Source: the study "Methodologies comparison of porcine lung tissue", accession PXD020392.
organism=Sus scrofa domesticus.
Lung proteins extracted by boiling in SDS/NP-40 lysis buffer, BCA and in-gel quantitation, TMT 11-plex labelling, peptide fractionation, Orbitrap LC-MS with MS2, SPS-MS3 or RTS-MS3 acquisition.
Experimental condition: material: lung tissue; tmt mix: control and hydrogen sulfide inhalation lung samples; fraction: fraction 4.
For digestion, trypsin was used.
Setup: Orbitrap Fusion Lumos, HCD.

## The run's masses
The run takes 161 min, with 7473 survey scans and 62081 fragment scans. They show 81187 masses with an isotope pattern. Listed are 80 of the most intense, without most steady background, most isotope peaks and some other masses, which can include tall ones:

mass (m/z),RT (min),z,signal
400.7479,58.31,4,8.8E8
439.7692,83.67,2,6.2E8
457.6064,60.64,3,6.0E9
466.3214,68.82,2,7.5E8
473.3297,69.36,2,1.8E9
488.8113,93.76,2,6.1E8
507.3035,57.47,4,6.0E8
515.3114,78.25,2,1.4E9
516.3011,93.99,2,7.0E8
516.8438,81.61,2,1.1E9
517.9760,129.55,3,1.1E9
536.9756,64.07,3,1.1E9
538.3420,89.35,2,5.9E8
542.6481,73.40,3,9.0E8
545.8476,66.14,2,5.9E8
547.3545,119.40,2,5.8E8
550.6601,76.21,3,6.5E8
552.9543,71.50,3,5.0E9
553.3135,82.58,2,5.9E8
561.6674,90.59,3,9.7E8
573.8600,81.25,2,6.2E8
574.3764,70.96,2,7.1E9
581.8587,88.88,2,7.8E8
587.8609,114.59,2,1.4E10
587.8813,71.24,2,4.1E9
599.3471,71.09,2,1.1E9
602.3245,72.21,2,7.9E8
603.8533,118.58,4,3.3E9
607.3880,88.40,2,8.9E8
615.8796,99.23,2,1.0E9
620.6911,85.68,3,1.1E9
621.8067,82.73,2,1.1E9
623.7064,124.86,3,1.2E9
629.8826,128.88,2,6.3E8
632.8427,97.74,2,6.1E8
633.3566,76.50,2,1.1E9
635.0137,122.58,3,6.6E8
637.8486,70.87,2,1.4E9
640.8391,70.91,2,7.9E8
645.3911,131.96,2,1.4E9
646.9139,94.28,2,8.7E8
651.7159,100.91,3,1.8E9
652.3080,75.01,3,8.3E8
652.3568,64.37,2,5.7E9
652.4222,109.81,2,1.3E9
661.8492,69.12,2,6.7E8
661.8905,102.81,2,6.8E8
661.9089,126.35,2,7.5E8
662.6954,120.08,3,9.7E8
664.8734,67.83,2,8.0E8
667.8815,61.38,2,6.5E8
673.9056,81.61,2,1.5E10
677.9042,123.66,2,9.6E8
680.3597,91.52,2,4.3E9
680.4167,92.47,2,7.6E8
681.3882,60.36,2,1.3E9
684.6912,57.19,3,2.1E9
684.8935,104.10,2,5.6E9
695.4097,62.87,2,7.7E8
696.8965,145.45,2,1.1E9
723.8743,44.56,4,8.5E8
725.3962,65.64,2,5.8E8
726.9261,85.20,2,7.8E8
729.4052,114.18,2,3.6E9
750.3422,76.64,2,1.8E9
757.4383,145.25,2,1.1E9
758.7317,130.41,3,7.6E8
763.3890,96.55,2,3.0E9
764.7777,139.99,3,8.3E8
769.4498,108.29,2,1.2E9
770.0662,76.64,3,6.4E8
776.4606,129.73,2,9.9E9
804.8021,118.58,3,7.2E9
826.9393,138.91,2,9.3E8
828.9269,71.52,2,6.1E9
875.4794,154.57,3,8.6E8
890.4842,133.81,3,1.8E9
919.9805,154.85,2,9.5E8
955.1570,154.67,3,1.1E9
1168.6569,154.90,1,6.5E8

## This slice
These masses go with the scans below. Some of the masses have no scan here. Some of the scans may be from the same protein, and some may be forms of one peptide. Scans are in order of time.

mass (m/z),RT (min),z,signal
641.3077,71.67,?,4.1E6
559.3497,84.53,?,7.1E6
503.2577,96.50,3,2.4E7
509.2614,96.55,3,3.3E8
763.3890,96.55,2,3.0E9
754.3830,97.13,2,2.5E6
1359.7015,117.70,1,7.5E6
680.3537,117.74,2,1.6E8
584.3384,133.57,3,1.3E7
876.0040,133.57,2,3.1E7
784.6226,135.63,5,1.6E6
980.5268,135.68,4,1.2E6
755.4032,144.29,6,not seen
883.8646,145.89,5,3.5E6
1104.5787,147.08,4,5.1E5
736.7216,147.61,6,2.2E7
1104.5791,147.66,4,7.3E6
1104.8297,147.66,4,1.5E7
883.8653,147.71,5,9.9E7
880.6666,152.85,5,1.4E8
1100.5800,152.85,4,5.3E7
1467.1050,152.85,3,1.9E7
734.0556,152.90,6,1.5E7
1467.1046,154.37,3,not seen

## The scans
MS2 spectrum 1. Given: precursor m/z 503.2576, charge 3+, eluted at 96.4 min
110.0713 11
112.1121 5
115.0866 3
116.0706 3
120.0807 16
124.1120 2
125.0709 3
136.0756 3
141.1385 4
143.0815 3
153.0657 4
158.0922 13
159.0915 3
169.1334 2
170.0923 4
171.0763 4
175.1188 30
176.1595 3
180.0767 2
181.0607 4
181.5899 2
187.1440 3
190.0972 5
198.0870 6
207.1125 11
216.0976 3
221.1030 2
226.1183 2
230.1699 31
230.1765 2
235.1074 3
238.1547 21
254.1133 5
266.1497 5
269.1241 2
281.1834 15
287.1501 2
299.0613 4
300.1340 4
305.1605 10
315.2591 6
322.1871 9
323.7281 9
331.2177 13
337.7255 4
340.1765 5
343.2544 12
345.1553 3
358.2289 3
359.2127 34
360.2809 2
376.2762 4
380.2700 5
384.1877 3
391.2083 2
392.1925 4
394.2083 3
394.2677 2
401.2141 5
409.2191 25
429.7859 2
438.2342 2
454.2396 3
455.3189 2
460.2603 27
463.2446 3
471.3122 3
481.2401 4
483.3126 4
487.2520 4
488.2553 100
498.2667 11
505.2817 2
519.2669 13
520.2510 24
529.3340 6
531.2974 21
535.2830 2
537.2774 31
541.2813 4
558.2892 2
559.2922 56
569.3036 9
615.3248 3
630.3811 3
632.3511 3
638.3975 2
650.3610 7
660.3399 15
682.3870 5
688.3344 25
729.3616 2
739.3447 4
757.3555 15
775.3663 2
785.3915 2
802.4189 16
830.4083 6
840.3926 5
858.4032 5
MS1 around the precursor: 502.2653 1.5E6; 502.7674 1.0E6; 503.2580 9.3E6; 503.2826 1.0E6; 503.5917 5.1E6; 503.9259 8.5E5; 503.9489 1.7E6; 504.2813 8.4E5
Peptide matches: unassigned

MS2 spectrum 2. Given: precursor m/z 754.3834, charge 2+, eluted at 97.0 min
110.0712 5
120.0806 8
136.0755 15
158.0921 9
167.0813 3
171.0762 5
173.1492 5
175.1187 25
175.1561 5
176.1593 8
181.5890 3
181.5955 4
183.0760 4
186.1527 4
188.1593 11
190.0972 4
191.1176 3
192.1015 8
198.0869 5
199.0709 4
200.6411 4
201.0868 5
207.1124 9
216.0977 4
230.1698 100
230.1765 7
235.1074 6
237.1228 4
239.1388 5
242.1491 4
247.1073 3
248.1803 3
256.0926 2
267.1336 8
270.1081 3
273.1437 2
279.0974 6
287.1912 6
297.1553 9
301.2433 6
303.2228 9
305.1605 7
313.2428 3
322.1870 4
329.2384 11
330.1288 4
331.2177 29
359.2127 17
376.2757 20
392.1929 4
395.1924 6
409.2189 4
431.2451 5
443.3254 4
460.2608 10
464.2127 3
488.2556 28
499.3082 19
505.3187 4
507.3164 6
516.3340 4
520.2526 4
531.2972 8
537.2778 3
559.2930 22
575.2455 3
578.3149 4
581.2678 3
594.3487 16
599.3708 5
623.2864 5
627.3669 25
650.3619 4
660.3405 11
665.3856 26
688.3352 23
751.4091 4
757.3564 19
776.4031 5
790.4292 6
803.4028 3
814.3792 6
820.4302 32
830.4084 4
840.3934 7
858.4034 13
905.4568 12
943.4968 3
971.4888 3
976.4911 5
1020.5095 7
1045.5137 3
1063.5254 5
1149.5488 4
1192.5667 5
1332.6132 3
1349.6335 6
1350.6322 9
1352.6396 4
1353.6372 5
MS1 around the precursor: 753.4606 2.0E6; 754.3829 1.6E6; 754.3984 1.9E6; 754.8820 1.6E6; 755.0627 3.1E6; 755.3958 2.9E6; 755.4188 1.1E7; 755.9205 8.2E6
Peptide matches:
1. [+229.1629]-EEAES[-18.0106]TLQSFR (90%)
Source protein: Vimentin (VIM, P02543)
Identified fragments: y1 (175.1187); y2 (322.1870); y3 (409.2189); y4 (537.2778); y5 (650.3619); y6 (751.4091); y7 (820.4302); y9 (1020.5095); y10 (1149.5488); b1 (359.2127); b2 (488.2556); b3 (559.2930); b4 (688.3352); b5 (757.3564); b6 (858.4034); b7 (971.4888); y1-NH3 (158.0921); y2-NH3 (305.1605); y3-NH3 (392.1929); y4-NH3 (520.2526); y7-NH3 (803.4028); b6-H2O (840.3934); a1 (331.2177); a2 (460.2608); a3 (531.2972); a4 (660.3405); a6 (830.4084); a7 (943.4968); int(AES[-18.0106]) (270.1081); int(EAE) (330.1288); Imm-F (120.0806); cleaved tag (230.1698)

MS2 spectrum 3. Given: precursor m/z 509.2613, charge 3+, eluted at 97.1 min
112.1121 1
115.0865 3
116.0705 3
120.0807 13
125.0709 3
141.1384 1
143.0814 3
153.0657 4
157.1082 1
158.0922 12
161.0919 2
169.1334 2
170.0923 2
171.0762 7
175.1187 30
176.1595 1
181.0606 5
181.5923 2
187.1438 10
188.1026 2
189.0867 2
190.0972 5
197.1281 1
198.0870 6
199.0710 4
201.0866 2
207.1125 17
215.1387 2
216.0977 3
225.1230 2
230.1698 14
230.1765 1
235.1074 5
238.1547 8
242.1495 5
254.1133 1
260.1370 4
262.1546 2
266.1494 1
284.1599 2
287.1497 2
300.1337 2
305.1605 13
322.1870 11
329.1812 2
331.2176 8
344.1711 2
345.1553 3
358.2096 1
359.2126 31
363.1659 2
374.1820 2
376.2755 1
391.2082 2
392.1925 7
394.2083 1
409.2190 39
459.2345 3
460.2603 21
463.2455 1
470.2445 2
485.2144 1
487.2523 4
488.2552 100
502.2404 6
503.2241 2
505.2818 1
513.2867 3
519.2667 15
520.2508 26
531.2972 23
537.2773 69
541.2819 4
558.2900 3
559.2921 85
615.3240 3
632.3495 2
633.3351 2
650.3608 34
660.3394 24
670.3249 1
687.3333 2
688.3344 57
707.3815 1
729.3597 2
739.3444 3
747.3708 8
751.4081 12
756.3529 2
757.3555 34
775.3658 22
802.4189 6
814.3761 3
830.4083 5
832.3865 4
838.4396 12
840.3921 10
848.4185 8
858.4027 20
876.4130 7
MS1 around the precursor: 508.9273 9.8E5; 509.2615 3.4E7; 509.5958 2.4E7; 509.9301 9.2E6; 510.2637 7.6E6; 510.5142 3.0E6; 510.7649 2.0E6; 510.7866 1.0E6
Against scan 2, this peptide measures about 18.01 Da heavier. Shared peaks include scan 2's b3, b4, y1, y2, y3, y4, y5 and y6. Moved by the same mass: scan 2's b5 to 775.3658, b6 to 876.4130, y7 to 838.4396.
Peptide matches:
1. [+229.1629]-EEAESTLQSFR (99%)
Source protein: Vimentin (VIM, P02543)
Identified fragments: y1 (175.1187); y2 (322.1870); y3 (409.2190); y4 (537.2773); y5 (650.3608); y6 (751.4081); y7 (838.4396); b1 (359.2126); b2 (488.2552); b3 (559.2921); b4 (688.3344); b5 (775.3658); b6 (876.4130); y1-H2O (157.1082); y1-NH3 (158.0922); y2-NH3 (305.1605); y3-H2O (391.2082); y3-NH3 (392.1925); y4-H2O (519.2667); y4-NH3 (520.2508); y4-H2O^2 (260.1370); y5-H2O (632.3495); y5-NH3 (633.3351); b2-H2O (470.2445); b3-H2O (541.2819); b4-H2O (670.3249); b5-H2O (757.3555); b6-H2O (858.4027); a1 (331.2176); a2 (460.2603); a3 (531.2972); a4 (660.3394); a5 (747.3708); a6 (848.4185); int(ST-CO) (161.0919); int(ST-H2O) (171.0762); int(TL-CO) (187.1438); int(QS-CO) (188.1026); int(ST) (189.0867); int(TL-H2O) (197.1281); int(QS-H2O) (198.0870); int(EA) (201.0866); int(SF-CO) (207.1125); int(TL) (215.1387); int(QS) (216.0977); int(SF) (235.1074); int(LQ) (242.1495); int(LQS) (329.1812); int(QSF-H2O) (345.1553); int(QSF) (363.1659); Imm-F (120.0807); cleaved tag (230.1698)

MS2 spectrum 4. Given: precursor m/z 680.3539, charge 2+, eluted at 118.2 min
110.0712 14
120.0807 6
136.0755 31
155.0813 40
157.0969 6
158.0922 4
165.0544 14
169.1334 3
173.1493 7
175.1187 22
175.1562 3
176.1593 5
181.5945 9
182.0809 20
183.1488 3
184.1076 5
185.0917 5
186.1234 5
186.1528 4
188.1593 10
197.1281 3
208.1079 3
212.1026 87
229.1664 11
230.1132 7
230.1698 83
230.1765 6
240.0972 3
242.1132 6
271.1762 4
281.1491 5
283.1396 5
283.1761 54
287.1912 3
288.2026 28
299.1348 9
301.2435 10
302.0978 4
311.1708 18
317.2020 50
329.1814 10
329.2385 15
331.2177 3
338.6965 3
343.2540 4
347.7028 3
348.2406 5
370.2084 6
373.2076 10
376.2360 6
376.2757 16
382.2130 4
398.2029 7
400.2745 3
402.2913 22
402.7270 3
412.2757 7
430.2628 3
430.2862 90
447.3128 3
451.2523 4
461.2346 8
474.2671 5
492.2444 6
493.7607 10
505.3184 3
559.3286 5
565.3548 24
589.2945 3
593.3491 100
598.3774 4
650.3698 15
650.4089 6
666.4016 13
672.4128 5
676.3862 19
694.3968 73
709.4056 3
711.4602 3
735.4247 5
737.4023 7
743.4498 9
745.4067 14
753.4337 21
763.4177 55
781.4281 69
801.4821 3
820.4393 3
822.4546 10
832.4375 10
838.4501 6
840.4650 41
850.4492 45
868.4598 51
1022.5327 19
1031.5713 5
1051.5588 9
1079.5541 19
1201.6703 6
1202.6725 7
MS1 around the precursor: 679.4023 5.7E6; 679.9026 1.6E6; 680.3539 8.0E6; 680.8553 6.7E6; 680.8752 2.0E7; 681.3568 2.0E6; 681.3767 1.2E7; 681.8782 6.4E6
Peptide matches:
1. [+229.1629]-SLYTSSPGGVY (99%)
Source protein: Vimentin (VIM, P02543)
Identified fragments: y1 (182.0809); y2 (281.1491); y5 (492.2444); b1 (317.2020); b2 (430.2862); b3 (593.3491); b4 (694.3968); b5 (781.4281); b6 (868.4598); b8 (1022.5327); b9 (1079.5541); b2-H2O (412.2757); b4-H2O (676.3862); b5-H2O (763.4177); b6-H2O (850.4492); a2 (402.2913); a3 (565.3548); a4 (666.4016); a5 (753.4337); a6 (840.4650); a9 (1051.5588); int(PG) (155.0813); int(GV) (157.0969); int(SP) (185.0917); int(PGG) (212.1026); int(SPG) (242.1132); int(SPGG) (299.1348); int(PGGV) (311.1708); Imm-Y (136.0755); cleaved tag (230.1698)

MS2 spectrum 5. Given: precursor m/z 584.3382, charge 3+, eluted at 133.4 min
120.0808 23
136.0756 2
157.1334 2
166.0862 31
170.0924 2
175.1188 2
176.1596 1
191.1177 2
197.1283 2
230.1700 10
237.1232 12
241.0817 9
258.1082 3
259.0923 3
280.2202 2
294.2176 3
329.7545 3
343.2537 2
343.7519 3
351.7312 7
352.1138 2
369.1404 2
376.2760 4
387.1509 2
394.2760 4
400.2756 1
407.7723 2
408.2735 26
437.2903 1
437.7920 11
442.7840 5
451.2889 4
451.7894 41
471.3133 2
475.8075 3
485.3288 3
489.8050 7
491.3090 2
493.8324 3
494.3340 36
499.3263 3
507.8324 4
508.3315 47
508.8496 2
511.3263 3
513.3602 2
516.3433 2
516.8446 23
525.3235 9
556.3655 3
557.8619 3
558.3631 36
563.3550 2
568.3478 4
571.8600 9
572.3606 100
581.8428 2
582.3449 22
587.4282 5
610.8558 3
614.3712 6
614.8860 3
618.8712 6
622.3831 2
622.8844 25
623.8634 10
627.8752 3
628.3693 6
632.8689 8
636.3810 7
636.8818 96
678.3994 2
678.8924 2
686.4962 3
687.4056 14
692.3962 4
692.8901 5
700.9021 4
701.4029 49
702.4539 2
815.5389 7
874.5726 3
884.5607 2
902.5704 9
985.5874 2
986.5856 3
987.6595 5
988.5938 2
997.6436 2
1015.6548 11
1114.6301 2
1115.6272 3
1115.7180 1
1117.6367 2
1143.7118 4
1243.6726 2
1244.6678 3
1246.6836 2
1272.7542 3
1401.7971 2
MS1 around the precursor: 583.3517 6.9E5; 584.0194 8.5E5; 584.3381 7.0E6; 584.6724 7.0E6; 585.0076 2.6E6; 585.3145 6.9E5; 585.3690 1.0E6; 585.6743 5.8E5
Peptide matches:
1. [+229.1629]-K[+229.1629]VESLQEEIAF (99%)
Source protein: Vimentin (VIM, P02543)
Identified fragments: y1 (166.0862); y2 (237.1232); b1 (587.4282); b1^2 (294.2176); b2 (686.4962); b2^2 (343.7519); b3 (815.5389); b3^2 (408.2735); b4 (902.5704); b4^2 (451.7894); b5 (1015.6548); b5^2 (508.3315); b6 (1143.7118); b6^2 (572.3606); b7 (1272.7542); b7^2 (636.8818); b8 (1401.7971); b8^2 (701.4029); b4-H2O (884.5607); b4-H2O^2 (442.7840); b5-H2O (997.6436); b5-H2O^2 (499.3263); b6-H2O^2 (563.3550); b7-H2O^2 (627.8752); b7-NH3^2 (628.3693); b8-H2O^2 (692.3962); b8-NH3^2 (692.8901); a4 (874.5726); a5 (987.6595); a6 (1115.7180); int(EE-H2O) (241.0817); int(QE) (258.1082); int(EE) (259.0923); int(QEE-H2O) (369.1404); int(QEE) (387.1509); Imm-F (120.0808); cleaved tag (230.1700)

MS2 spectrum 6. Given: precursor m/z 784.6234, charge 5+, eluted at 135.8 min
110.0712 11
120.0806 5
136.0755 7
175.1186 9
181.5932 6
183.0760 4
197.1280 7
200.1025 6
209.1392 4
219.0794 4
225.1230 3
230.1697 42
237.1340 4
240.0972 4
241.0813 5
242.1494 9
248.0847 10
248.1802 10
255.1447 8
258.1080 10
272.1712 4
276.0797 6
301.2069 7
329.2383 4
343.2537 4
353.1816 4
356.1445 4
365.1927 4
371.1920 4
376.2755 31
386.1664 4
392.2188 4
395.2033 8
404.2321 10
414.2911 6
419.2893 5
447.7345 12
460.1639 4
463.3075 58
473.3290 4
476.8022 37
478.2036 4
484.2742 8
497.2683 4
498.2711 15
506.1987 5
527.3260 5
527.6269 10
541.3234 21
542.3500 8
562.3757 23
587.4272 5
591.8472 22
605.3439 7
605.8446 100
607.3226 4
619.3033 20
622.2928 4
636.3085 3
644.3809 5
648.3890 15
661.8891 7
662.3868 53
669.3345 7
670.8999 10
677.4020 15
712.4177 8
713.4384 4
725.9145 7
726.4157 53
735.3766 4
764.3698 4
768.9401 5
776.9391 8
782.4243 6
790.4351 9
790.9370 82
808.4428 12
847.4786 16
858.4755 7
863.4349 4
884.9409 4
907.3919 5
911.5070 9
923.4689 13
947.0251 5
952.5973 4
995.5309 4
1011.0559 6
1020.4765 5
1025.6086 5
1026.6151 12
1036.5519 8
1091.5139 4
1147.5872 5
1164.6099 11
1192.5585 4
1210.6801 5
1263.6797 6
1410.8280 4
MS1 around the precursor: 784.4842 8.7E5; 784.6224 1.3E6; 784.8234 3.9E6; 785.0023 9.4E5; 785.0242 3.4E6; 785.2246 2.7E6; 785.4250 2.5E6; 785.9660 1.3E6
Peptide matches:
1. [+229.1629]-K[+229.1629]LHDEEIQELQAQIQEQHVQIDMDVSK[+229.1629] (99%)
Source protein: Vimentin (VIM, P02543)
Identified fragments: y1 (376.2755); y2 (463.3075); y3 (562.3757); y4 (677.4020); y5 (808.4428); y6 (923.4689); y7 (1036.5519); y8 (1164.6099); y9 (1263.6797); b1 (587.4272); b3^2 (419.2893); b4 (952.5973); b4^2 (476.8022); b5^2 (541.3234); b6 (1210.6801); b6^2 (605.8446); b6^3 (404.2321); b7^2 (662.3868); b8^2 (726.4157); b9^2 (790.9370); b9^3 (527.6269); b10^2 (847.4786); b11^2 (911.5070); b12^2 (947.0251); b13^2 (1011.0559); y5-H2O (790.4351); y8-NH3 (1147.5872); y13-NH3^2 (884.9409); b9-NH3^2 (782.4243); int(QA) (200.1025); int(HV-CO) (209.1392); int(HV) (237.1340); int(QE-H2O) (240.0972); int(IQ) (242.1494); int(QE) (258.1080); int(EIQ-H2O) (353.1816); int(QHV) (365.1927); int(EIQ) (371.1920); int(QEQ) (386.1664); int(IQEL) (484.2742); Imm-H (110.0712); cleaved tag (230.1697)

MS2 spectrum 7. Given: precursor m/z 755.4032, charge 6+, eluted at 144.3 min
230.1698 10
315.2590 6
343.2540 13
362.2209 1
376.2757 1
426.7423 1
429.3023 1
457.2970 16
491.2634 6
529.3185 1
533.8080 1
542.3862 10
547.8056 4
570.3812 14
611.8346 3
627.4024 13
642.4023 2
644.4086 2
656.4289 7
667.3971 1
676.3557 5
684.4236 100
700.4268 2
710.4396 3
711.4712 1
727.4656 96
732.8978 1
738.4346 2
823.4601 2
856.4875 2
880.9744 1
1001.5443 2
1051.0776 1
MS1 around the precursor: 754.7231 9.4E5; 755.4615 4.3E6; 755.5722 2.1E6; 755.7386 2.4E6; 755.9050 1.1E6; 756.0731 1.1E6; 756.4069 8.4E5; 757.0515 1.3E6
Peptide matches:
1. [+229.1629]-KLHDEEIQELQAQIQEQHVQIDMDVSK[+229.1629]PDLTAALR (45%)
2. K[+229.1629]LHDEEIQELQAQIQEQHVQIDMDVSK[+229.1629]PDLTAALR (40%)
Source protein: Vimentin (VIM, P02543)
Identified fragments (first sequence): y6 (644.4086); y8 (856.4875); y11^2 (700.4268); y13^2 (823.4601); y14^2 (880.9744); y16^2 (1001.5443); y17^2 (1051.0776); b4^2 (362.2209); b5^2 (426.7423); b6^2 (491.2634); b7^2 (547.8056); b8^2 (611.8346); b9^2 (676.3557); b10^2 (732.8978); cleaved tag (230.1698)

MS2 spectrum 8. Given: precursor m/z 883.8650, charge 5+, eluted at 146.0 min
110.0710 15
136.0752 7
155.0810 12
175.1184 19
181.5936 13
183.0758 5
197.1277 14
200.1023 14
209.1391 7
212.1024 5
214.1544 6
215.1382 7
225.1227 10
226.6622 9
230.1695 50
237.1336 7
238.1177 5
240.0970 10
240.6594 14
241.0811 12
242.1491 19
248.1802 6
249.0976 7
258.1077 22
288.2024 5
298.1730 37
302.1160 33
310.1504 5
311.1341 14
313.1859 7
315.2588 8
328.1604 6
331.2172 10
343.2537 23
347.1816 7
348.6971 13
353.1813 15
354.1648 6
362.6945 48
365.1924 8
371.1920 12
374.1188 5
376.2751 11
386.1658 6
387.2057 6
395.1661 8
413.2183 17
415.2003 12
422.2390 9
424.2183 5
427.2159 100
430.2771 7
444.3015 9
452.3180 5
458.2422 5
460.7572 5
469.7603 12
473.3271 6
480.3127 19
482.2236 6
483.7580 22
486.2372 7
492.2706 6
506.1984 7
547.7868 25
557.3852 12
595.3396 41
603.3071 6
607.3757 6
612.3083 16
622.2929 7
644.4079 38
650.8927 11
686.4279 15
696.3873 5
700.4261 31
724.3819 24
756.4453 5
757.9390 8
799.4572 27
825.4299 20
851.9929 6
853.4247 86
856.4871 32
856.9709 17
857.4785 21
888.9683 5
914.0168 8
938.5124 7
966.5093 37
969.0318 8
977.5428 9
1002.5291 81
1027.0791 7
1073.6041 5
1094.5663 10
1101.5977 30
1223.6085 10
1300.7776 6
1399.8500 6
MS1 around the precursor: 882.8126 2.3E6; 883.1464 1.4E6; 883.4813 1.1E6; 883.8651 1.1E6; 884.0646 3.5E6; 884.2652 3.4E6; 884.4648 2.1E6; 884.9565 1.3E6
Peptide matches:
1. [+229.1629]-LHDEEIQELQAQIQEQHVQIDM[+15.9949]DVSK[+229.1629]PDLTAALR (99%)
Source protein: Vimentin (VIM, P02543)
Identified fragments: y1 (175.1184); y2 (288.2024); y4 (430.2771); y6 (644.4079); y8 (856.4871); y9^2 (607.3757); y10 (1300.7776); y10^2 (650.8927); y11 (1399.8500); y11^2 (700.4261); y12^2 (757.9390); b1 (343.2537); b2 (480.3127); b2^2 (240.6594); b3 (595.3396); b3^2 (298.1730); b4 (724.3819); b4^2 (362.6945); b5 (853.4247); b5^2 (427.2159); b6 (966.5093); b6^2 (483.7580); b7 (1094.5663); b7^2 (547.7868); b8 (1223.6085); b8^2 (612.3083); b13^2 (888.9683); b8-H2O^2 (603.3071); a1 (315.2588); a2 (452.3180); a4 (696.3873); a5 (825.4299); a6 (938.5124); int(LT-H2O) (197.1277); int(QA) (200.1023); int(HV-CO) (209.1391); int(IQ-CO) (214.1544); int(LT) (215.1382); int(HV) (237.1336); int(QE-H2O) (240.0970); int(IQ) (242.1491); int(QE) (258.1077); int(LQA) (313.1859); int(QAQ) (328.1604); int(EIQ-H2O) (353.1813); int(QHV) (365.1924); int(EIQ) (371.1920); int(DEE) (374.1188); int(QEQ) (386.1658); int(EQH) (395.1661); Imm-H (110.0710); cleaved tag (230.1695)

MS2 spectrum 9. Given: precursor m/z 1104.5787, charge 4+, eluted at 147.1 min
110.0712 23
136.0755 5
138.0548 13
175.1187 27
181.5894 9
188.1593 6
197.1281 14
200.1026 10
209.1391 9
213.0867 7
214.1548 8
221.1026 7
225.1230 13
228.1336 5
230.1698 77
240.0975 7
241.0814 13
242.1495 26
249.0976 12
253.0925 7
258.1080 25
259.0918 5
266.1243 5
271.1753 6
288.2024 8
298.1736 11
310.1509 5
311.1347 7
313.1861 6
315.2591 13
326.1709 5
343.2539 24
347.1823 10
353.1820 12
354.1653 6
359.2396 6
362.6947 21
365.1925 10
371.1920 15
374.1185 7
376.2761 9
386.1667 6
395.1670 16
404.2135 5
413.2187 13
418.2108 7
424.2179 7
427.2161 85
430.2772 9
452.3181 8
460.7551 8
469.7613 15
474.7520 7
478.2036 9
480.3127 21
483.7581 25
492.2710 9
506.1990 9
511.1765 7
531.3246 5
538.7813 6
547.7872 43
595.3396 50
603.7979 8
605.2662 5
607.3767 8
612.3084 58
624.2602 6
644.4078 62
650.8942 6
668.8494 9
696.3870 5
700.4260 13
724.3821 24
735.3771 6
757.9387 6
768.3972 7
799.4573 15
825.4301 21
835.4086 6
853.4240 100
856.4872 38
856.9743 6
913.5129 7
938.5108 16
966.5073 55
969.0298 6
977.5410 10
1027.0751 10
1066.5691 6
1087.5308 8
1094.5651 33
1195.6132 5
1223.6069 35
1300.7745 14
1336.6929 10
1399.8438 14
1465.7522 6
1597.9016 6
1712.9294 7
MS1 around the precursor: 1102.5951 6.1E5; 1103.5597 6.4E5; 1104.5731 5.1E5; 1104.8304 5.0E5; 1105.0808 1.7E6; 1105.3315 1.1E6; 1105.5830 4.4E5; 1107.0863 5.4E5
Same neutral mass as scan 8, in a different charge state. Shared peaks include scan 8's y6, y8, y9^2, y10, y10^2, y11, y11^2 and y12^2.
Peptide matches:
1. [+229.1629]-LHDEEIQELQAQIQEQHVQIDM[+15.9949]DVSK[+229.1629]PDLTAALR (99%)
Source protein: Vimentin (VIM, P02543)
Identified fragments: y1 (175.1187); y2 (288.2024); y3 (359.2396); y4 (430.2772); y5 (531.3246); y6 (644.4078); y8 (856.4872); y9^2 (607.3767); y10 (1300.7745); y10^2 (650.8942); y11 (1399.8438); y11^2 (700.4260); y12^2 (757.9387); b1 (343.2539); b2 (480.3127); b3 (595.3396); b3^2 (298.1736); b4 (724.3821); b4^2 (362.6947); b5 (853.4240); b5^2 (427.2161); b6 (966.5073); b6^2 (483.7581); b7 (1094.5651); b7^2 (547.7872); b8 (1223.6069); b8^2 (612.3084); b9 (1336.6929); b9^2 (668.8494); b11^2 (768.3972); y2-NH3 (271.1753); y13-CH4SO (1597.9016); y14-CH4SO (1712.9294); b5-H2O (835.4086); b5-H2O^2 (418.2108); b6-H2O^2 (474.7520); b7-H2O^2 (538.7813); b8-NH3^2 (603.7979); a1 (315.2591); a2 (452.3181); a4 (696.3870); a5 (825.4301); a6 (938.5108); a7 (1066.5691); a8 (1195.6132); int(QA) (200.1026); int(PD) (213.0867); int(IQ-CO) (214.1548); int(VQ) (228.1336); int(QE-H2O) (240.0975); int(EE-H2O) (241.0814); int(IQ) (242.1495); int(HD) (253.0925); int(QE) (258.1080); int(EE) (259.0918); int(QH) (266.1243); int(LQA) (313.1861); int(PDL) (326.1709); int(EIQ-H2O) (353.1820); int(QHV) (365.1925); int(EIQ) (371.1920); int(DEE) (374.1185); int(QEQ) (386.1667); int(EQH) (395.1670); int(HDEE) (511.1765); Imm-H (110.0712); cleaved tag (230.1698)

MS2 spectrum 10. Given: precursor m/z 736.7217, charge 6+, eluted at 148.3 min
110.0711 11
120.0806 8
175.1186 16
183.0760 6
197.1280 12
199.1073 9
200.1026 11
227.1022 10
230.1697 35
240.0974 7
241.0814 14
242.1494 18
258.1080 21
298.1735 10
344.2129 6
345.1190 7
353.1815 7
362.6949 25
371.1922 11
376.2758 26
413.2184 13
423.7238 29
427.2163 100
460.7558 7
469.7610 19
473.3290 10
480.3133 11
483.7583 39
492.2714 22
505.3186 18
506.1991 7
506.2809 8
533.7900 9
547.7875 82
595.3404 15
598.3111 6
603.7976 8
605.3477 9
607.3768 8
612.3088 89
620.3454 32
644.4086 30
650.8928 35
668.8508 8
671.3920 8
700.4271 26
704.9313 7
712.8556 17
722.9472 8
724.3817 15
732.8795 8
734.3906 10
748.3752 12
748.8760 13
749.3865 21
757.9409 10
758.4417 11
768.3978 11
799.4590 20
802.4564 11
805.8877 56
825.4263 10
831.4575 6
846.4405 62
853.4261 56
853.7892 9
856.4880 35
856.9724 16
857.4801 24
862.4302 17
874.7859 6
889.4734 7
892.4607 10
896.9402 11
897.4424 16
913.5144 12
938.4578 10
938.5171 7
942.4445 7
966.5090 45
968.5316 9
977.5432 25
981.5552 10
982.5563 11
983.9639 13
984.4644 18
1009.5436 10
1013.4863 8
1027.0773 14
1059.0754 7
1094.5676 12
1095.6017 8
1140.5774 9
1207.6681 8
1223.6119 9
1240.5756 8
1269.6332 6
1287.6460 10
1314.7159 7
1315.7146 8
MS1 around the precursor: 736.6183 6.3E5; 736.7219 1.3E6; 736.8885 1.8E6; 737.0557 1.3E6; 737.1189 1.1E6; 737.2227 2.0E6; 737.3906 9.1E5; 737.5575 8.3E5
Same neutral mass as scan 9, in a different charge state. Shared peaks include that scan's b11^2, y1, y6, y8, y9^2, y10^2, y11^2 and y12^2.
Peptide matches:
1. [+229.1629]-LHDEEIQELQAQIQEQHVQIDM[+15.9949]DVSK[+229.1629]PDLTAALR (99%)
Source protein: Vimentin (VIM, P02543)
Identified fragments: y1 (175.1186); y6 (644.4086); y8 (856.4880); y9^2 (607.3768); y10^2 (650.8928); y11^2 (700.4271); y12^2 (757.9409); y13^2 (831.4575); y16^2 (1009.5436); y17^2 (1059.0754); b2 (480.3133); b3 (595.3404); b3^2 (298.1735); b4 (724.3817); b4^2 (362.6949); b5 (853.4261); b5^2 (427.2163); b6 (966.5090); b6^2 (483.7583); b7 (1094.5676); b7^2 (547.7875); b8 (1223.6119); b8^2 (612.3088); b9^2 (668.8508); b10^2 (732.8795); b11^2 (768.3978); y13-CH4SO^2 (799.4590); y16-CH4SO^2 (977.5432); y17-CH4SO^2 (1027.0773); b8-NH3^2 (603.7976); a5 (825.4263); a6 (938.5171); int(QA) (200.1026); int(QE-H2O) (240.0974); int(IQ) (242.1494); int(QE) (258.1080); int(EIQ-H2O) (353.1815); int(EIQ) (371.1922); Imm-H (110.0711); cleaved tag (230.1697); y12^2 iso1 (758.4417)

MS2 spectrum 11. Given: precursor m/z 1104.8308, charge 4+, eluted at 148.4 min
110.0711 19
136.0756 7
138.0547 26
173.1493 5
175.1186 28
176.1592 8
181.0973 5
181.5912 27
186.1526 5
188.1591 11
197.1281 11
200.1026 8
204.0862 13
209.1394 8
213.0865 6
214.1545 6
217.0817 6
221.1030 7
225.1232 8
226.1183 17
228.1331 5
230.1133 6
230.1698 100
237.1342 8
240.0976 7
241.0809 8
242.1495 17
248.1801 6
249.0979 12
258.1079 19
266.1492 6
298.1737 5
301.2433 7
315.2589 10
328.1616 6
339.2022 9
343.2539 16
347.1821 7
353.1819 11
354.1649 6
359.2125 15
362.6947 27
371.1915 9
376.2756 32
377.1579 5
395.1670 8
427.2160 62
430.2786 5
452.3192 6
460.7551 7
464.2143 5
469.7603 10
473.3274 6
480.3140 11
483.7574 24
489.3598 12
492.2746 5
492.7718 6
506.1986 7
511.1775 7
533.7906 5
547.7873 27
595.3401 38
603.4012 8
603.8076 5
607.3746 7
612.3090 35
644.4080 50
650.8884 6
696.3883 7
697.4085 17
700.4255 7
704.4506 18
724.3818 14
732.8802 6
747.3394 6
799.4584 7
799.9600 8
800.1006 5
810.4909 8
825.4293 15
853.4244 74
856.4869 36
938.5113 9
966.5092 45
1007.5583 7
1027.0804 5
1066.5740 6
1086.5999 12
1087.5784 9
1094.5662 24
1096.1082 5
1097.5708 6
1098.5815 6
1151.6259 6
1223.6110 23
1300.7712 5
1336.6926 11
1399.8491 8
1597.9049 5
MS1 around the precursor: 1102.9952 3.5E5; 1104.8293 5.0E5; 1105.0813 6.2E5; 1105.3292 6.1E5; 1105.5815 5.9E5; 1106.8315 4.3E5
Peptide matches:
1. [+229.1629]-LHDEEIQELQAQIQEQHVQIDM[+15.9949]DVSK[+229.1629]PDLTAALR isolated at M+1 (98%)
Source protein: Vimentin (VIM, P02543)
Identified fragments: y1 (175.1186); y4 (430.2786); y6 (644.4080); y8 (856.4869); y9^2 (607.3746); y10 (1300.7712); y10^2 (650.8884); y11 (1399.8491); y11^2 (700.4255); b1 (343.2539); b2 (480.3140); b3 (595.3401); b3^2 (298.1737); b4 (724.3818); b4^2 (362.6947); b5 (853.4244); b5^2 (427.2160); b6 (966.5092); b6^2 (483.7574); b7 (1094.5662); b7^2 (547.7873); b8 (1223.6110); b8^2 (612.3090); b9 (1336.6926); b10^2 (732.8802); y13-CH4SO (1597.9049); a1 (315.2589); a2 (452.3192); a4 (696.3883); a5 (825.4293); a6 (938.5113); a7 (1066.5740); int(QA) (200.1026); int(HV-CO) (209.1394); int(PD) (213.0865); int(IQ-CO) (214.1545); int(VQ) (228.1331); int(QE-CO) (230.1133); int(HV) (237.1342); int(QE-H2O) (240.0976); int(IQ) (242.1495); int(QE) (258.1079); int(QAQ) (328.1616); int(EIQ-H2O) (353.1819); int(EIQ) (371.1915); int(EQH-H2O) (377.1579); int(EQH) (395.1670); int(HDEE) (511.1775); Imm-H (110.0711); cleaved tag (230.1698)

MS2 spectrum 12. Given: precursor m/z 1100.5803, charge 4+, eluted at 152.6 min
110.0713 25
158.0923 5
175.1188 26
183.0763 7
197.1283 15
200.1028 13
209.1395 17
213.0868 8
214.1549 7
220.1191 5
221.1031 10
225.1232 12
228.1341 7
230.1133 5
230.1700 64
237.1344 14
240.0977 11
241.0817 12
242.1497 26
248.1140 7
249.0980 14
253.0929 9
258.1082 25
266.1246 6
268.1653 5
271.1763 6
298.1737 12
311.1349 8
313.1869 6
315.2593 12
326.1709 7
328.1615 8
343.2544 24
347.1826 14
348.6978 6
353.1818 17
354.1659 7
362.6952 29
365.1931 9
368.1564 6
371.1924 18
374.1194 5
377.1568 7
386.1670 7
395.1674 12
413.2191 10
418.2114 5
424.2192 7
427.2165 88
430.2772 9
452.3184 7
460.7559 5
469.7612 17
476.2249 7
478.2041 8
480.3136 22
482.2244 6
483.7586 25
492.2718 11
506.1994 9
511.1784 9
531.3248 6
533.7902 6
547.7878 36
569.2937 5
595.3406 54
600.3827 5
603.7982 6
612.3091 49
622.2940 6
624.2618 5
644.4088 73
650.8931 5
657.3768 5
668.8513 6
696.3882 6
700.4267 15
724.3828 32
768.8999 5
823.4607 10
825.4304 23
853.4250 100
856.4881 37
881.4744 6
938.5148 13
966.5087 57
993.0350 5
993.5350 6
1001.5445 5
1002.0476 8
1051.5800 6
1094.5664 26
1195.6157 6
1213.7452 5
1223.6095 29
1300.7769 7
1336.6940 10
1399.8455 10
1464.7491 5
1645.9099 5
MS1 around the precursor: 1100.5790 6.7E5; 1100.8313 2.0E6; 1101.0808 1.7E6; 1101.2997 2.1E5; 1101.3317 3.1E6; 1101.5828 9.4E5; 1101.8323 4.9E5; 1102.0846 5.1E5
Against scan 9, this peptide measures about 15.99 Da lighter. Shared peaks include that scan's y4, y5, y6, y8, y10, y10^2, y11 and y11^2.
Peptide matches:
1. [+229.1629]-LHDEEIQELQAQIQEQHVQIDMDVSK[+229.1629]PDLTAALR (99%)
Source protein: Vimentin (VIM, P02543)
Identified fragments: y1 (175.1188); y4 (430.2772); y5 (531.3248); y6 (644.4088); y8 (856.4881); y9 (1213.7452); y10 (1300.7769); y10^2 (650.8931); y11 (1399.8455); y11^2 (700.4267); y13 (1645.9099); y13^2 (823.4607); y16^2 (1001.5445); b1 (343.2544); b2 (480.3136); b3 (595.3406); b3^2 (298.1737); b4 (724.3828); b4^2 (362.6952); b5 (853.4250); b5^2 (427.2165); b6 (966.5087); b6^2 (483.7586); b7 (1094.5664); b7^2 (547.7878); b8 (1223.6095); b8^2 (612.3091); b9 (1336.6940); b9^2 (668.8513); b10 (1464.7491); y1-NH3 (158.0923); y2-NH3 (271.1763); y16-NH3^2 (993.0350); b5-H2O^2 (418.2114); b8-NH3^2 (603.7982); a1 (315.2593); a2 (452.3184); a4 (696.3882); a5 (825.4304); a6 (938.5148); a8 (1195.6157); int(QA) (200.1028); int(HV-CO) (209.1395); int(PD) (213.0868); int(IQ-CO) (214.1549); int(VQ) (228.1341); int(QE-CO) (230.1133); int(HV) (237.1344); int(QE-H2O) (240.0977); int(IQ) (242.1497); int(HD) (253.0929); int(QE) (258.1082); int(QH) (266.1246); int(LQA) (313.1869); int(PDL) (326.1709); int(QAQ) (328.1615); int(EIQ-H2O) (353.1818); int(QHV) (365.1931); int(QEQ-H2O) (368.1564); int(EIQ) (371.1924); int(DEE) (374.1194); int(EQH-H2O) (377.1568); int(QEQ) (386.1670); int(EQH) (395.1674); int(HDEE) (511.1784); int(PDLTAA) (569.2937); int(SK[+229.1629]PD) (657.3768); Imm-H (110.0713); cleaved tag (230.1700); y16-NH3^2 iso1 (993.5350); y16^2 iso1 (1002.0476)

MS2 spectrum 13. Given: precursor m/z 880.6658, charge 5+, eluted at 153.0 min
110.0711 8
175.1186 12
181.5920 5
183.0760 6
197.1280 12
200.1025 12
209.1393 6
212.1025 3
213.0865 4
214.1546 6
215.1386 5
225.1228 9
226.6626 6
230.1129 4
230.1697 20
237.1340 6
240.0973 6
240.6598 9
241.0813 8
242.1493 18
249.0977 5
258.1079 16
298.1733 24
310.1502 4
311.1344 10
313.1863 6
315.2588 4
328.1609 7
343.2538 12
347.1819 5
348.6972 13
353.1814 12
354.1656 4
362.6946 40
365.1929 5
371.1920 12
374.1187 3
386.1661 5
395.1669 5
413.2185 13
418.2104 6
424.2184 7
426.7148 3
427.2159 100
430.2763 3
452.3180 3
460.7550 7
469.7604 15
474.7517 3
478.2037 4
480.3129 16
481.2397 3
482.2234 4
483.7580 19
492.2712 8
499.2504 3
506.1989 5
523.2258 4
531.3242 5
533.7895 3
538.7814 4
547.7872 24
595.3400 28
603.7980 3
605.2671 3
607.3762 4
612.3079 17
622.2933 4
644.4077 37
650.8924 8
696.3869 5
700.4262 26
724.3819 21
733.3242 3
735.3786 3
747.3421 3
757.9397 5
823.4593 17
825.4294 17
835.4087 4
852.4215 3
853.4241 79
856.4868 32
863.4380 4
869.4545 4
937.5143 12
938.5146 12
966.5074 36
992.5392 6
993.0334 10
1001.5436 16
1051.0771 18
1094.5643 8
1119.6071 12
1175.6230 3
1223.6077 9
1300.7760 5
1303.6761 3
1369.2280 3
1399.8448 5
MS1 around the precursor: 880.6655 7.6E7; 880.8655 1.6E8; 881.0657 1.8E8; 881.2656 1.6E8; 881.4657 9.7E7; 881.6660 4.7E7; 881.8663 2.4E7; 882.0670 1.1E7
Same neutral mass as scan 12, at another charge and at about the same time. The peaks in common include that scan's y6, y8, y10, y10^2, y11, y11^2, y13^2 and y16^2.
Peptide matches:
1. [+229.1629]-LHDEEIQELQAQIQEQHVQIDMDVSK[+229.1629]PDLTAALR (99%)
Source protein: Vimentin (VIM, P02543)
Identified fragments: y1 (175.1186); y4 (430.2763); y5 (531.3242); y6 (644.4077); y8 (856.4868); y9^2 (607.3762); y10 (1300.7760); y10^2 (650.8924); y11 (1399.8448); y11^2 (700.4262); y12^2 (757.9397); y13^2 (823.4593); y15^2 (937.5143); y16^2 (1001.5436); y17^2 (1051.0771); y18^2 (1119.6071); b1 (343.2538); b2 (480.3129); b2^2 (240.6598); b3 (595.3400); b3^2 (298.1733); b4 (724.3819); b4^2 (362.6946); b5 (853.4241); b5^2 (427.2159); b6 (966.5074); b6^2 (483.7580); b7 (1094.5643); b7^2 (547.7872); b8 (1223.6077); b8^2 (612.3079); y16-H2O^2 (992.5392); y16-NH3^2 (993.0334); y21-NH3^2 (1303.6761); b5-H2O (835.4087); b5-H2O^2 (418.2104); b6-H2O^2 (474.7517); b7-H2O^2 (538.7814); b8-NH3^2 (603.7980); a1 (315.2588); a2 (452.3180); a4 (696.3869); a5 (825.4294); a6 (938.5146); int(LT-H2O) (197.1280); int(QA) (200.1025); int(HV-CO) (209.1393); int(PD) (213.0865); int(IQ-CO) (214.1546); int(LT) (215.1386); int(QE-CO) (230.1129); int(HV) (237.1340); int(QE-H2O) (240.0973); int(IQ) (242.1493); int(QE) (258.1079); int(LQA) (313.1863); int(QAQ) (328.1609); int(EIQ-H2O) (353.1814); int(QHV) (365.1929); int(EIQ) (371.1920); int(DEE) (374.1187); int(QEQ) (386.1661); int(EQH) (395.1669); int(QELQ) (499.2504); int(QEQH) (523.2258); Imm-H (110.0711); cleaved tag (230.1697)

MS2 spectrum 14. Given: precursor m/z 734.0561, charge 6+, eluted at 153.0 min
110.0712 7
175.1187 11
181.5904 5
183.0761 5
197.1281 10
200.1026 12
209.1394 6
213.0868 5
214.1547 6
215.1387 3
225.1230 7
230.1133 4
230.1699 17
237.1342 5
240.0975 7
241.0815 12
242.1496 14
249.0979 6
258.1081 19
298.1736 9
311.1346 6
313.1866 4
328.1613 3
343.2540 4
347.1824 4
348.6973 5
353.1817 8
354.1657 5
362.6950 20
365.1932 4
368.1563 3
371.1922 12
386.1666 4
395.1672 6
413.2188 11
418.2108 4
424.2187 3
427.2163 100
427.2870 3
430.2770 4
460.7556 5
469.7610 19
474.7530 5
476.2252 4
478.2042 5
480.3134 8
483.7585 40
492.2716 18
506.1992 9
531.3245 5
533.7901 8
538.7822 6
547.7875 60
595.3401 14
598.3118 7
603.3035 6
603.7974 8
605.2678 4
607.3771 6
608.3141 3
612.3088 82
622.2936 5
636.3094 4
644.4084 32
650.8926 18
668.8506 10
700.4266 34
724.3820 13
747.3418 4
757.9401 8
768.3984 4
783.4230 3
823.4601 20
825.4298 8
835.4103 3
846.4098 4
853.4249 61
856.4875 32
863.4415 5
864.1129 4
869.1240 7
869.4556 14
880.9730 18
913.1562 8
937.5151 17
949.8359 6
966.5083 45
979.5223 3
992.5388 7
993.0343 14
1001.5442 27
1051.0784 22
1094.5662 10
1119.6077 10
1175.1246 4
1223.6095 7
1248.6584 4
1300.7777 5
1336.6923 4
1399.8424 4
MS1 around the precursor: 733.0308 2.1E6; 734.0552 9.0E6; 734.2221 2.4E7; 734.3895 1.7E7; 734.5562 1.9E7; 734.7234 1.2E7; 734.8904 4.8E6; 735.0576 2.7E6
The same neutral mass as scan 13, at another charge and at about the same time. The peaks in common include that scan's y11, y11^2, y12^2, y13^2, y15^2, y16^2, y17^2 and y18^2.
Peptide matches:
1. [+229.1629]-LHDEEIQELQAQIQEQHVQIDMDVSK[+229.1629]PDLTAALR (99%)
Source protein: Vimentin (VIM, P02543)
Identified fragments: y1 (175.1187); y4 (430.2770); y5 (531.3245); y6 (644.4084); y8 (856.4875); y9^2 (607.3771); y10 (1300.7777); y10^2 (650.8926); y11 (1399.8424); y11^2 (700.4266); y12^2 (757.9401); y13^2 (823.4601); y14^2 (880.9730); y15^2 (937.5151); y16^2 (1001.5442); y17^2 (1051.0784); y18^2 (1119.6077); b1 (343.2540); b2 (480.3134); b3 (595.3401); b3^2 (298.1736); b4 (724.3820); b4^2 (362.6950); b5 (853.4249); b5^2 (427.2163); b6 (966.5083); b6^2 (483.7585); b7 (1094.5662); b7^2 (547.7875); b8 (1223.6095); b8^2 (612.3088); b9 (1336.6923); b9^2 (668.8506); b11^2 (768.3984); y16-H2O^2 (992.5388); y16-NH3^2 (993.0343); y19-NH3^2 (1175.1246); b5-H2O (835.4103); b5-H2O^2 (418.2108); b6-H2O^2 (474.7530); b7-H2O^2 (538.7822); b8-H2O^2 (603.3035); b8-NH3^2 (603.7974); a5 (825.4298); int(LT-H2O) (197.1281); int(QA) (200.1026); int(HV-CO) (209.1394); int(PD) (213.0868); int(IQ-CO) (214.1547); int(LT) (215.1387); int(QE-CO) (230.1133); int(HV) (237.1342); int(QE-H2O) (240.0975); int(IQ) (242.1496); int(QE) (258.1081); int(LQA) (313.1866); int(QAQ) (328.1613); int(EIQ-H2O) (353.1817); int(QHV) (365.1932); int(QEQ-H2O) (368.1563); int(EIQ) (371.1922); int(QEQ) (386.1666); int(EQH) (395.1672); Imm-H (110.0712); cleaved tag (230.1699)

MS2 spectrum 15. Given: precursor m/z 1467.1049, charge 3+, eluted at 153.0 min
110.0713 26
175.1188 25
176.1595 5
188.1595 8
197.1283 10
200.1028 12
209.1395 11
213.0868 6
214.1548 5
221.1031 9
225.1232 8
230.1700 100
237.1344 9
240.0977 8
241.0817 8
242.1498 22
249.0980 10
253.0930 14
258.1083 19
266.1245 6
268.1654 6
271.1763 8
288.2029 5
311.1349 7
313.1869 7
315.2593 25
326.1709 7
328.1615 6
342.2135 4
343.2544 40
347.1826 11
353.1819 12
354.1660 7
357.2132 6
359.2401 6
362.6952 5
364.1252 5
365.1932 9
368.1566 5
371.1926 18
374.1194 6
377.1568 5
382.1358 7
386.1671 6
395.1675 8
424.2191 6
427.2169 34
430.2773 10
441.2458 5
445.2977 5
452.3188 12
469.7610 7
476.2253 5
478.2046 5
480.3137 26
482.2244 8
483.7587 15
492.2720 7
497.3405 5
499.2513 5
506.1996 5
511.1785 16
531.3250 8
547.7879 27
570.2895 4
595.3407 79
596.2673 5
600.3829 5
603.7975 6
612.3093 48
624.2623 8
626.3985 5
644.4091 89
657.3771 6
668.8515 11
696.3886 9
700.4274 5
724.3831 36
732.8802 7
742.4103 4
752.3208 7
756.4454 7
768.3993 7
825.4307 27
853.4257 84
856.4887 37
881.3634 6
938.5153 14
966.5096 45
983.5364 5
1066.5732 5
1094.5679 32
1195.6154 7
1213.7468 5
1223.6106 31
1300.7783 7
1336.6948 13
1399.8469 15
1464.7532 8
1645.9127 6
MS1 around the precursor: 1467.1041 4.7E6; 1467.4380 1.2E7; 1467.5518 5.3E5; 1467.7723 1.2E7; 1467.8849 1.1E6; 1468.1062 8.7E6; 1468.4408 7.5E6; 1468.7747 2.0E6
Same neutral mass as scan 14, in a different charge state and at about the same time. The peaks in common include scan 14's y1, y4, y5, y6, y8, y10, y11 and y11^2.
Peptide matches:
1. [+229.1629]-LHDEEIQELQAQIQEQHVQIDMDVSK[+229.1629]PDLTAALR (99%)
Source protein: Vimentin (VIM, P02543)
Identified fragments: y1 (175.1188); y2 (288.2029); y3 (359.2401); y4 (430.2773); y5 (531.3250); y6 (644.4091); y8 (856.4887); y9 (1213.7468); y10 (1300.7783); y11 (1399.8469); y11^2 (700.4274); y13 (1645.9127); b1 (343.2544); b2 (480.3137); b3 (595.3407); b4 (724.3831); b4^2 (362.6952); b5 (853.4257); b5^2 (427.2169); b6 (966.5096); b6^2 (483.7587); b7 (1094.5679); b7^2 (547.7879); b8 (1223.6106); b8^2 (612.3093); b9 (1336.6948); b9^2 (668.8515); b10 (1464.7532); b10^2 (732.8802); b11^2 (768.3993); y2-NH3 (271.1763); y3-NH3 (342.2135); y6-H2O (626.3985); y7-NH3 (742.4103); b8-NH3^2 (603.7975); a1 (315.2593); a2 (452.3188); a4 (696.3886); a5 (825.4307); a6 (938.5153); a7 (1066.5732); a8 (1195.6154); int(QA) (200.1028); int(HV-CO) (209.1395); int(PD) (213.0868); int(IQ-CO) (214.1548); int(HV) (237.1344); int(QE-H2O) (240.0977); int(IQ) (242.1498); int(HD) (253.0930); int(QE) (258.1083); int(QH) (266.1245); int(LQA) (313.1869); int(PDL) (326.1709); int(QAQ) (328.1615); int(EIQ-H2O) (353.1819); int(LTAA) (357.2132); int(HDE-H2O) (364.1252); int(QHV) (365.1932); int(QEQ-H2O) (368.1566); int(EIQ) (371.1926); int(DEE) (374.1194); int(EQH-H2O) (377.1568); int(HDE) (382.1358); int(QEQ) (386.1671); int(EQH) (395.1675); int(LQAQ) (441.2458); int(SK[+229.1629]) (445.2977); int(QELQ) (499.2513); int(HDEE) (511.1785); int(SK[+229.1629]PD) (657.3771); Imm-H (110.0713); cleaved tag (230.1700)

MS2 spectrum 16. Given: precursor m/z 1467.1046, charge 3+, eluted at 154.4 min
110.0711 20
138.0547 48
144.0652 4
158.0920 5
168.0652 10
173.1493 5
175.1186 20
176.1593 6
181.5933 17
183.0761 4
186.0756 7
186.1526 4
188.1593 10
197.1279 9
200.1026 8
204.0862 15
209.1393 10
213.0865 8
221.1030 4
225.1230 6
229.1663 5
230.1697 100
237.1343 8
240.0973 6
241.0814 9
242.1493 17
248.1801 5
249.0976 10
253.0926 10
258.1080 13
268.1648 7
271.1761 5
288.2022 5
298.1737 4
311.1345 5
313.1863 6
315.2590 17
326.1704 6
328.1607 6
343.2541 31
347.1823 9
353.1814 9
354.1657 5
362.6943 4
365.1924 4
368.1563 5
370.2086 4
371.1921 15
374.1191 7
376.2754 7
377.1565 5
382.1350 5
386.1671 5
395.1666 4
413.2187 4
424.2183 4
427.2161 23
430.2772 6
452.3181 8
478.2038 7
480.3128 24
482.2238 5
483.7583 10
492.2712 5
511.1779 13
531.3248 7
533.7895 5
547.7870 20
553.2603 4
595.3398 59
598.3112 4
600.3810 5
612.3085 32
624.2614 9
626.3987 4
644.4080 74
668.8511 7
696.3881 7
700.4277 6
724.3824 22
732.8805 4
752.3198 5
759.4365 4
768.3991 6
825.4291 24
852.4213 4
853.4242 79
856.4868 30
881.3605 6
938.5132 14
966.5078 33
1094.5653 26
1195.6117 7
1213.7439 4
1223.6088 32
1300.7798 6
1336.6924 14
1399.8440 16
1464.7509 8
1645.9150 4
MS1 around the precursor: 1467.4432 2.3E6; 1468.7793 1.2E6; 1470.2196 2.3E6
The same neutral mass as scan 12, in a different charge state, but 2 min later. The peaks in common include scan 12's y5, y6, y8, y9, y10, y11, y11^2 and y13.
Peptide matches:
1. [+229.1629]-LHDEEIQELQAQIQEQHVQIDMDVSK[+229.1629]PDLTAALR (99%)
Source protein: Vimentin (VIM, P02543)
Identified fragments: y1 (175.1186); y2 (288.2022); y4 (430.2772); y5 (531.3248); y6 (644.4080); y7 (759.4365); y8 (856.4868); y9 (1213.7439); y10 (1300.7798); y11 (1399.8440); y11^2 (700.4277); y13 (1645.9150); b1 (343.2541); b2 (480.3128); b3 (595.3398); b3^2 (298.1737); b4 (724.3824); b4^2 (362.6943); b5 (853.4242); b5^2 (427.2161); b6 (966.5078); b6^2 (483.7583); b7 (1094.5653); b7^2 (547.7870); b8 (1223.6088); b8^2 (612.3085); b9 (1336.6924); b9^2 (668.8511); b10 (1464.7509); b10^2 (732.8805); b11^2 (768.3991); y1-NH3 (158.0920); y2-NH3 (271.1761); y6-H2O (626.3987); a1 (315.2590); a2 (452.3181); a4 (696.3881); a5 (825.4291); a6 (938.5132); a8 (1195.6117); int(QA) (200.1026); int(HV-CO) (209.1393); int(PD) (213.0865); int(HV) (237.1343); int(QE-H2O) (240.0973); int(IQ) (242.1493); int(HD) (253.0926); int(QE) (258.1080); int(LQA) (313.1863); int(PDL) (326.1704); int(QAQ) (328.1607); int(EIQ-H2O) (353.1814); int(QHV) (365.1924); int(QEQ-H2O) (368.1563); int(QIQ) (370.2086); int(EIQ) (371.1921); int(DEE) (374.1191); int(EQH-H2O) (377.1565); int(HDE) (382.1350); int(QEQ) (386.1671); int(EQH) (395.1666); int(HDEE) (511.1779); Imm-H (110.0711); cleaved tag (230.1697)

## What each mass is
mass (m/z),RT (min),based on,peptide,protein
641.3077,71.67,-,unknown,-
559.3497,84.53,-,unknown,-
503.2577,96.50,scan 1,unknown,-
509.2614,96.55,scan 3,[+229.1629]-EEAESTLQSFR,VIM
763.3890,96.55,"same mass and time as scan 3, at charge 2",[+229.1629]-EEAESTLQSFR,VIM
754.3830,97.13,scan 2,[+229.1629]-EEAES[-18.0106]TLQSFR,VIM
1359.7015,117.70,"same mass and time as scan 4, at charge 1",[+229.1629]-SLYTSSPGGVY,VIM
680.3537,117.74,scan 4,[+229.1629]-SLYTSSPGGVY,VIM
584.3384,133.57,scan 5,[+229.1629]-K[+229.1629]VESLQEEIAF,VIM
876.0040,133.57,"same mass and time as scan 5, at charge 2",[+229.1629]-K[+229.1629]VESLQEEIAF,VIM
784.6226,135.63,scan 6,[+229.1629]-K[+229.1629]LHDEEIQELQAQIQEQHVQIDMDVSK[+229.1629],VIM
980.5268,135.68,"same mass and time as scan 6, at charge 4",[+229.1629]-K[+229.1629]LHDEEIQELQAQIQEQHVQIDMDVSK[+229.1629],VIM
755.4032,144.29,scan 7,[+229.1629]-KLHDEEIQELQAQIQEQHVQIDMDVSK[+229.1629]PDLTAALR (site uncertain),VIM
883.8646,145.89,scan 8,[+229.1629]-LHDEEIQELQAQIQEQHVQIDM[+15.9949]DVSK[+229.1629]PDLTAALR,VIM
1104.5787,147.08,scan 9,[+229.1629]-LHDEEIQELQAQIQEQHVQIDM[+15.9949]DVSK[+229.1629]PDLTAALR,VIM
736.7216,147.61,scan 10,[+229.1629]-LHDEEIQELQAQIQEQHVQIDM[+15.9949]DVSK[+229.1629]PDLTAALR,VIM
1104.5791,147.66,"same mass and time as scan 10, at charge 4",[+229.1629]-LHDEEIQELQAQIQEQHVQIDM[+15.9949]DVSK[+229.1629]PDLTAALR,VIM
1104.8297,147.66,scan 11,[+229.1629]-LHDEEIQELQAQIQEQHVQIDM[+15.9949]DVSK[+229.1629]PDLTAALR isolated at M+1,VIM
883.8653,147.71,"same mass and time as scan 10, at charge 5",[+229.1629]-LHDEEIQELQAQIQEQHVQIDM[+15.9949]DVSK[+229.1629]PDLTAALR,VIM
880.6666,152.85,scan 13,[+229.1629]-LHDEEIQELQAQIQEQHVQIDMDVSK[+229.1629]PDLTAALR,VIM
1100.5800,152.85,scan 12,[+229.1629]-LHDEEIQELQAQIQEQHVQIDMDVSK[+229.1629]PDLTAALR,VIM
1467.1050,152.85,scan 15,[+229.1629]-LHDEEIQELQAQIQEQHVQIDMDVSK[+229.1629]PDLTAALR,VIM
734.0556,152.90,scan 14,[+229.1629]-LHDEEIQELQAQIQEQHVQIDMDVSK[+229.1629]PDLTAALR,VIM
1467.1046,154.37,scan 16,[+229.1629]-LHDEEIQELQAQIQEQHVQIDMDVSK[+229.1629]PDLTAALR,VIM

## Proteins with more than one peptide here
- Scans 2, 3, 4, 5, 6, 7, 8, 9, 10, 11, 12, 13, 14, 15 and 16: 6 peptides of Vimentin (VIM, P02543). These scans cover residues 51-61, 197-207, 223-233 and 236-270 of its 466 residues.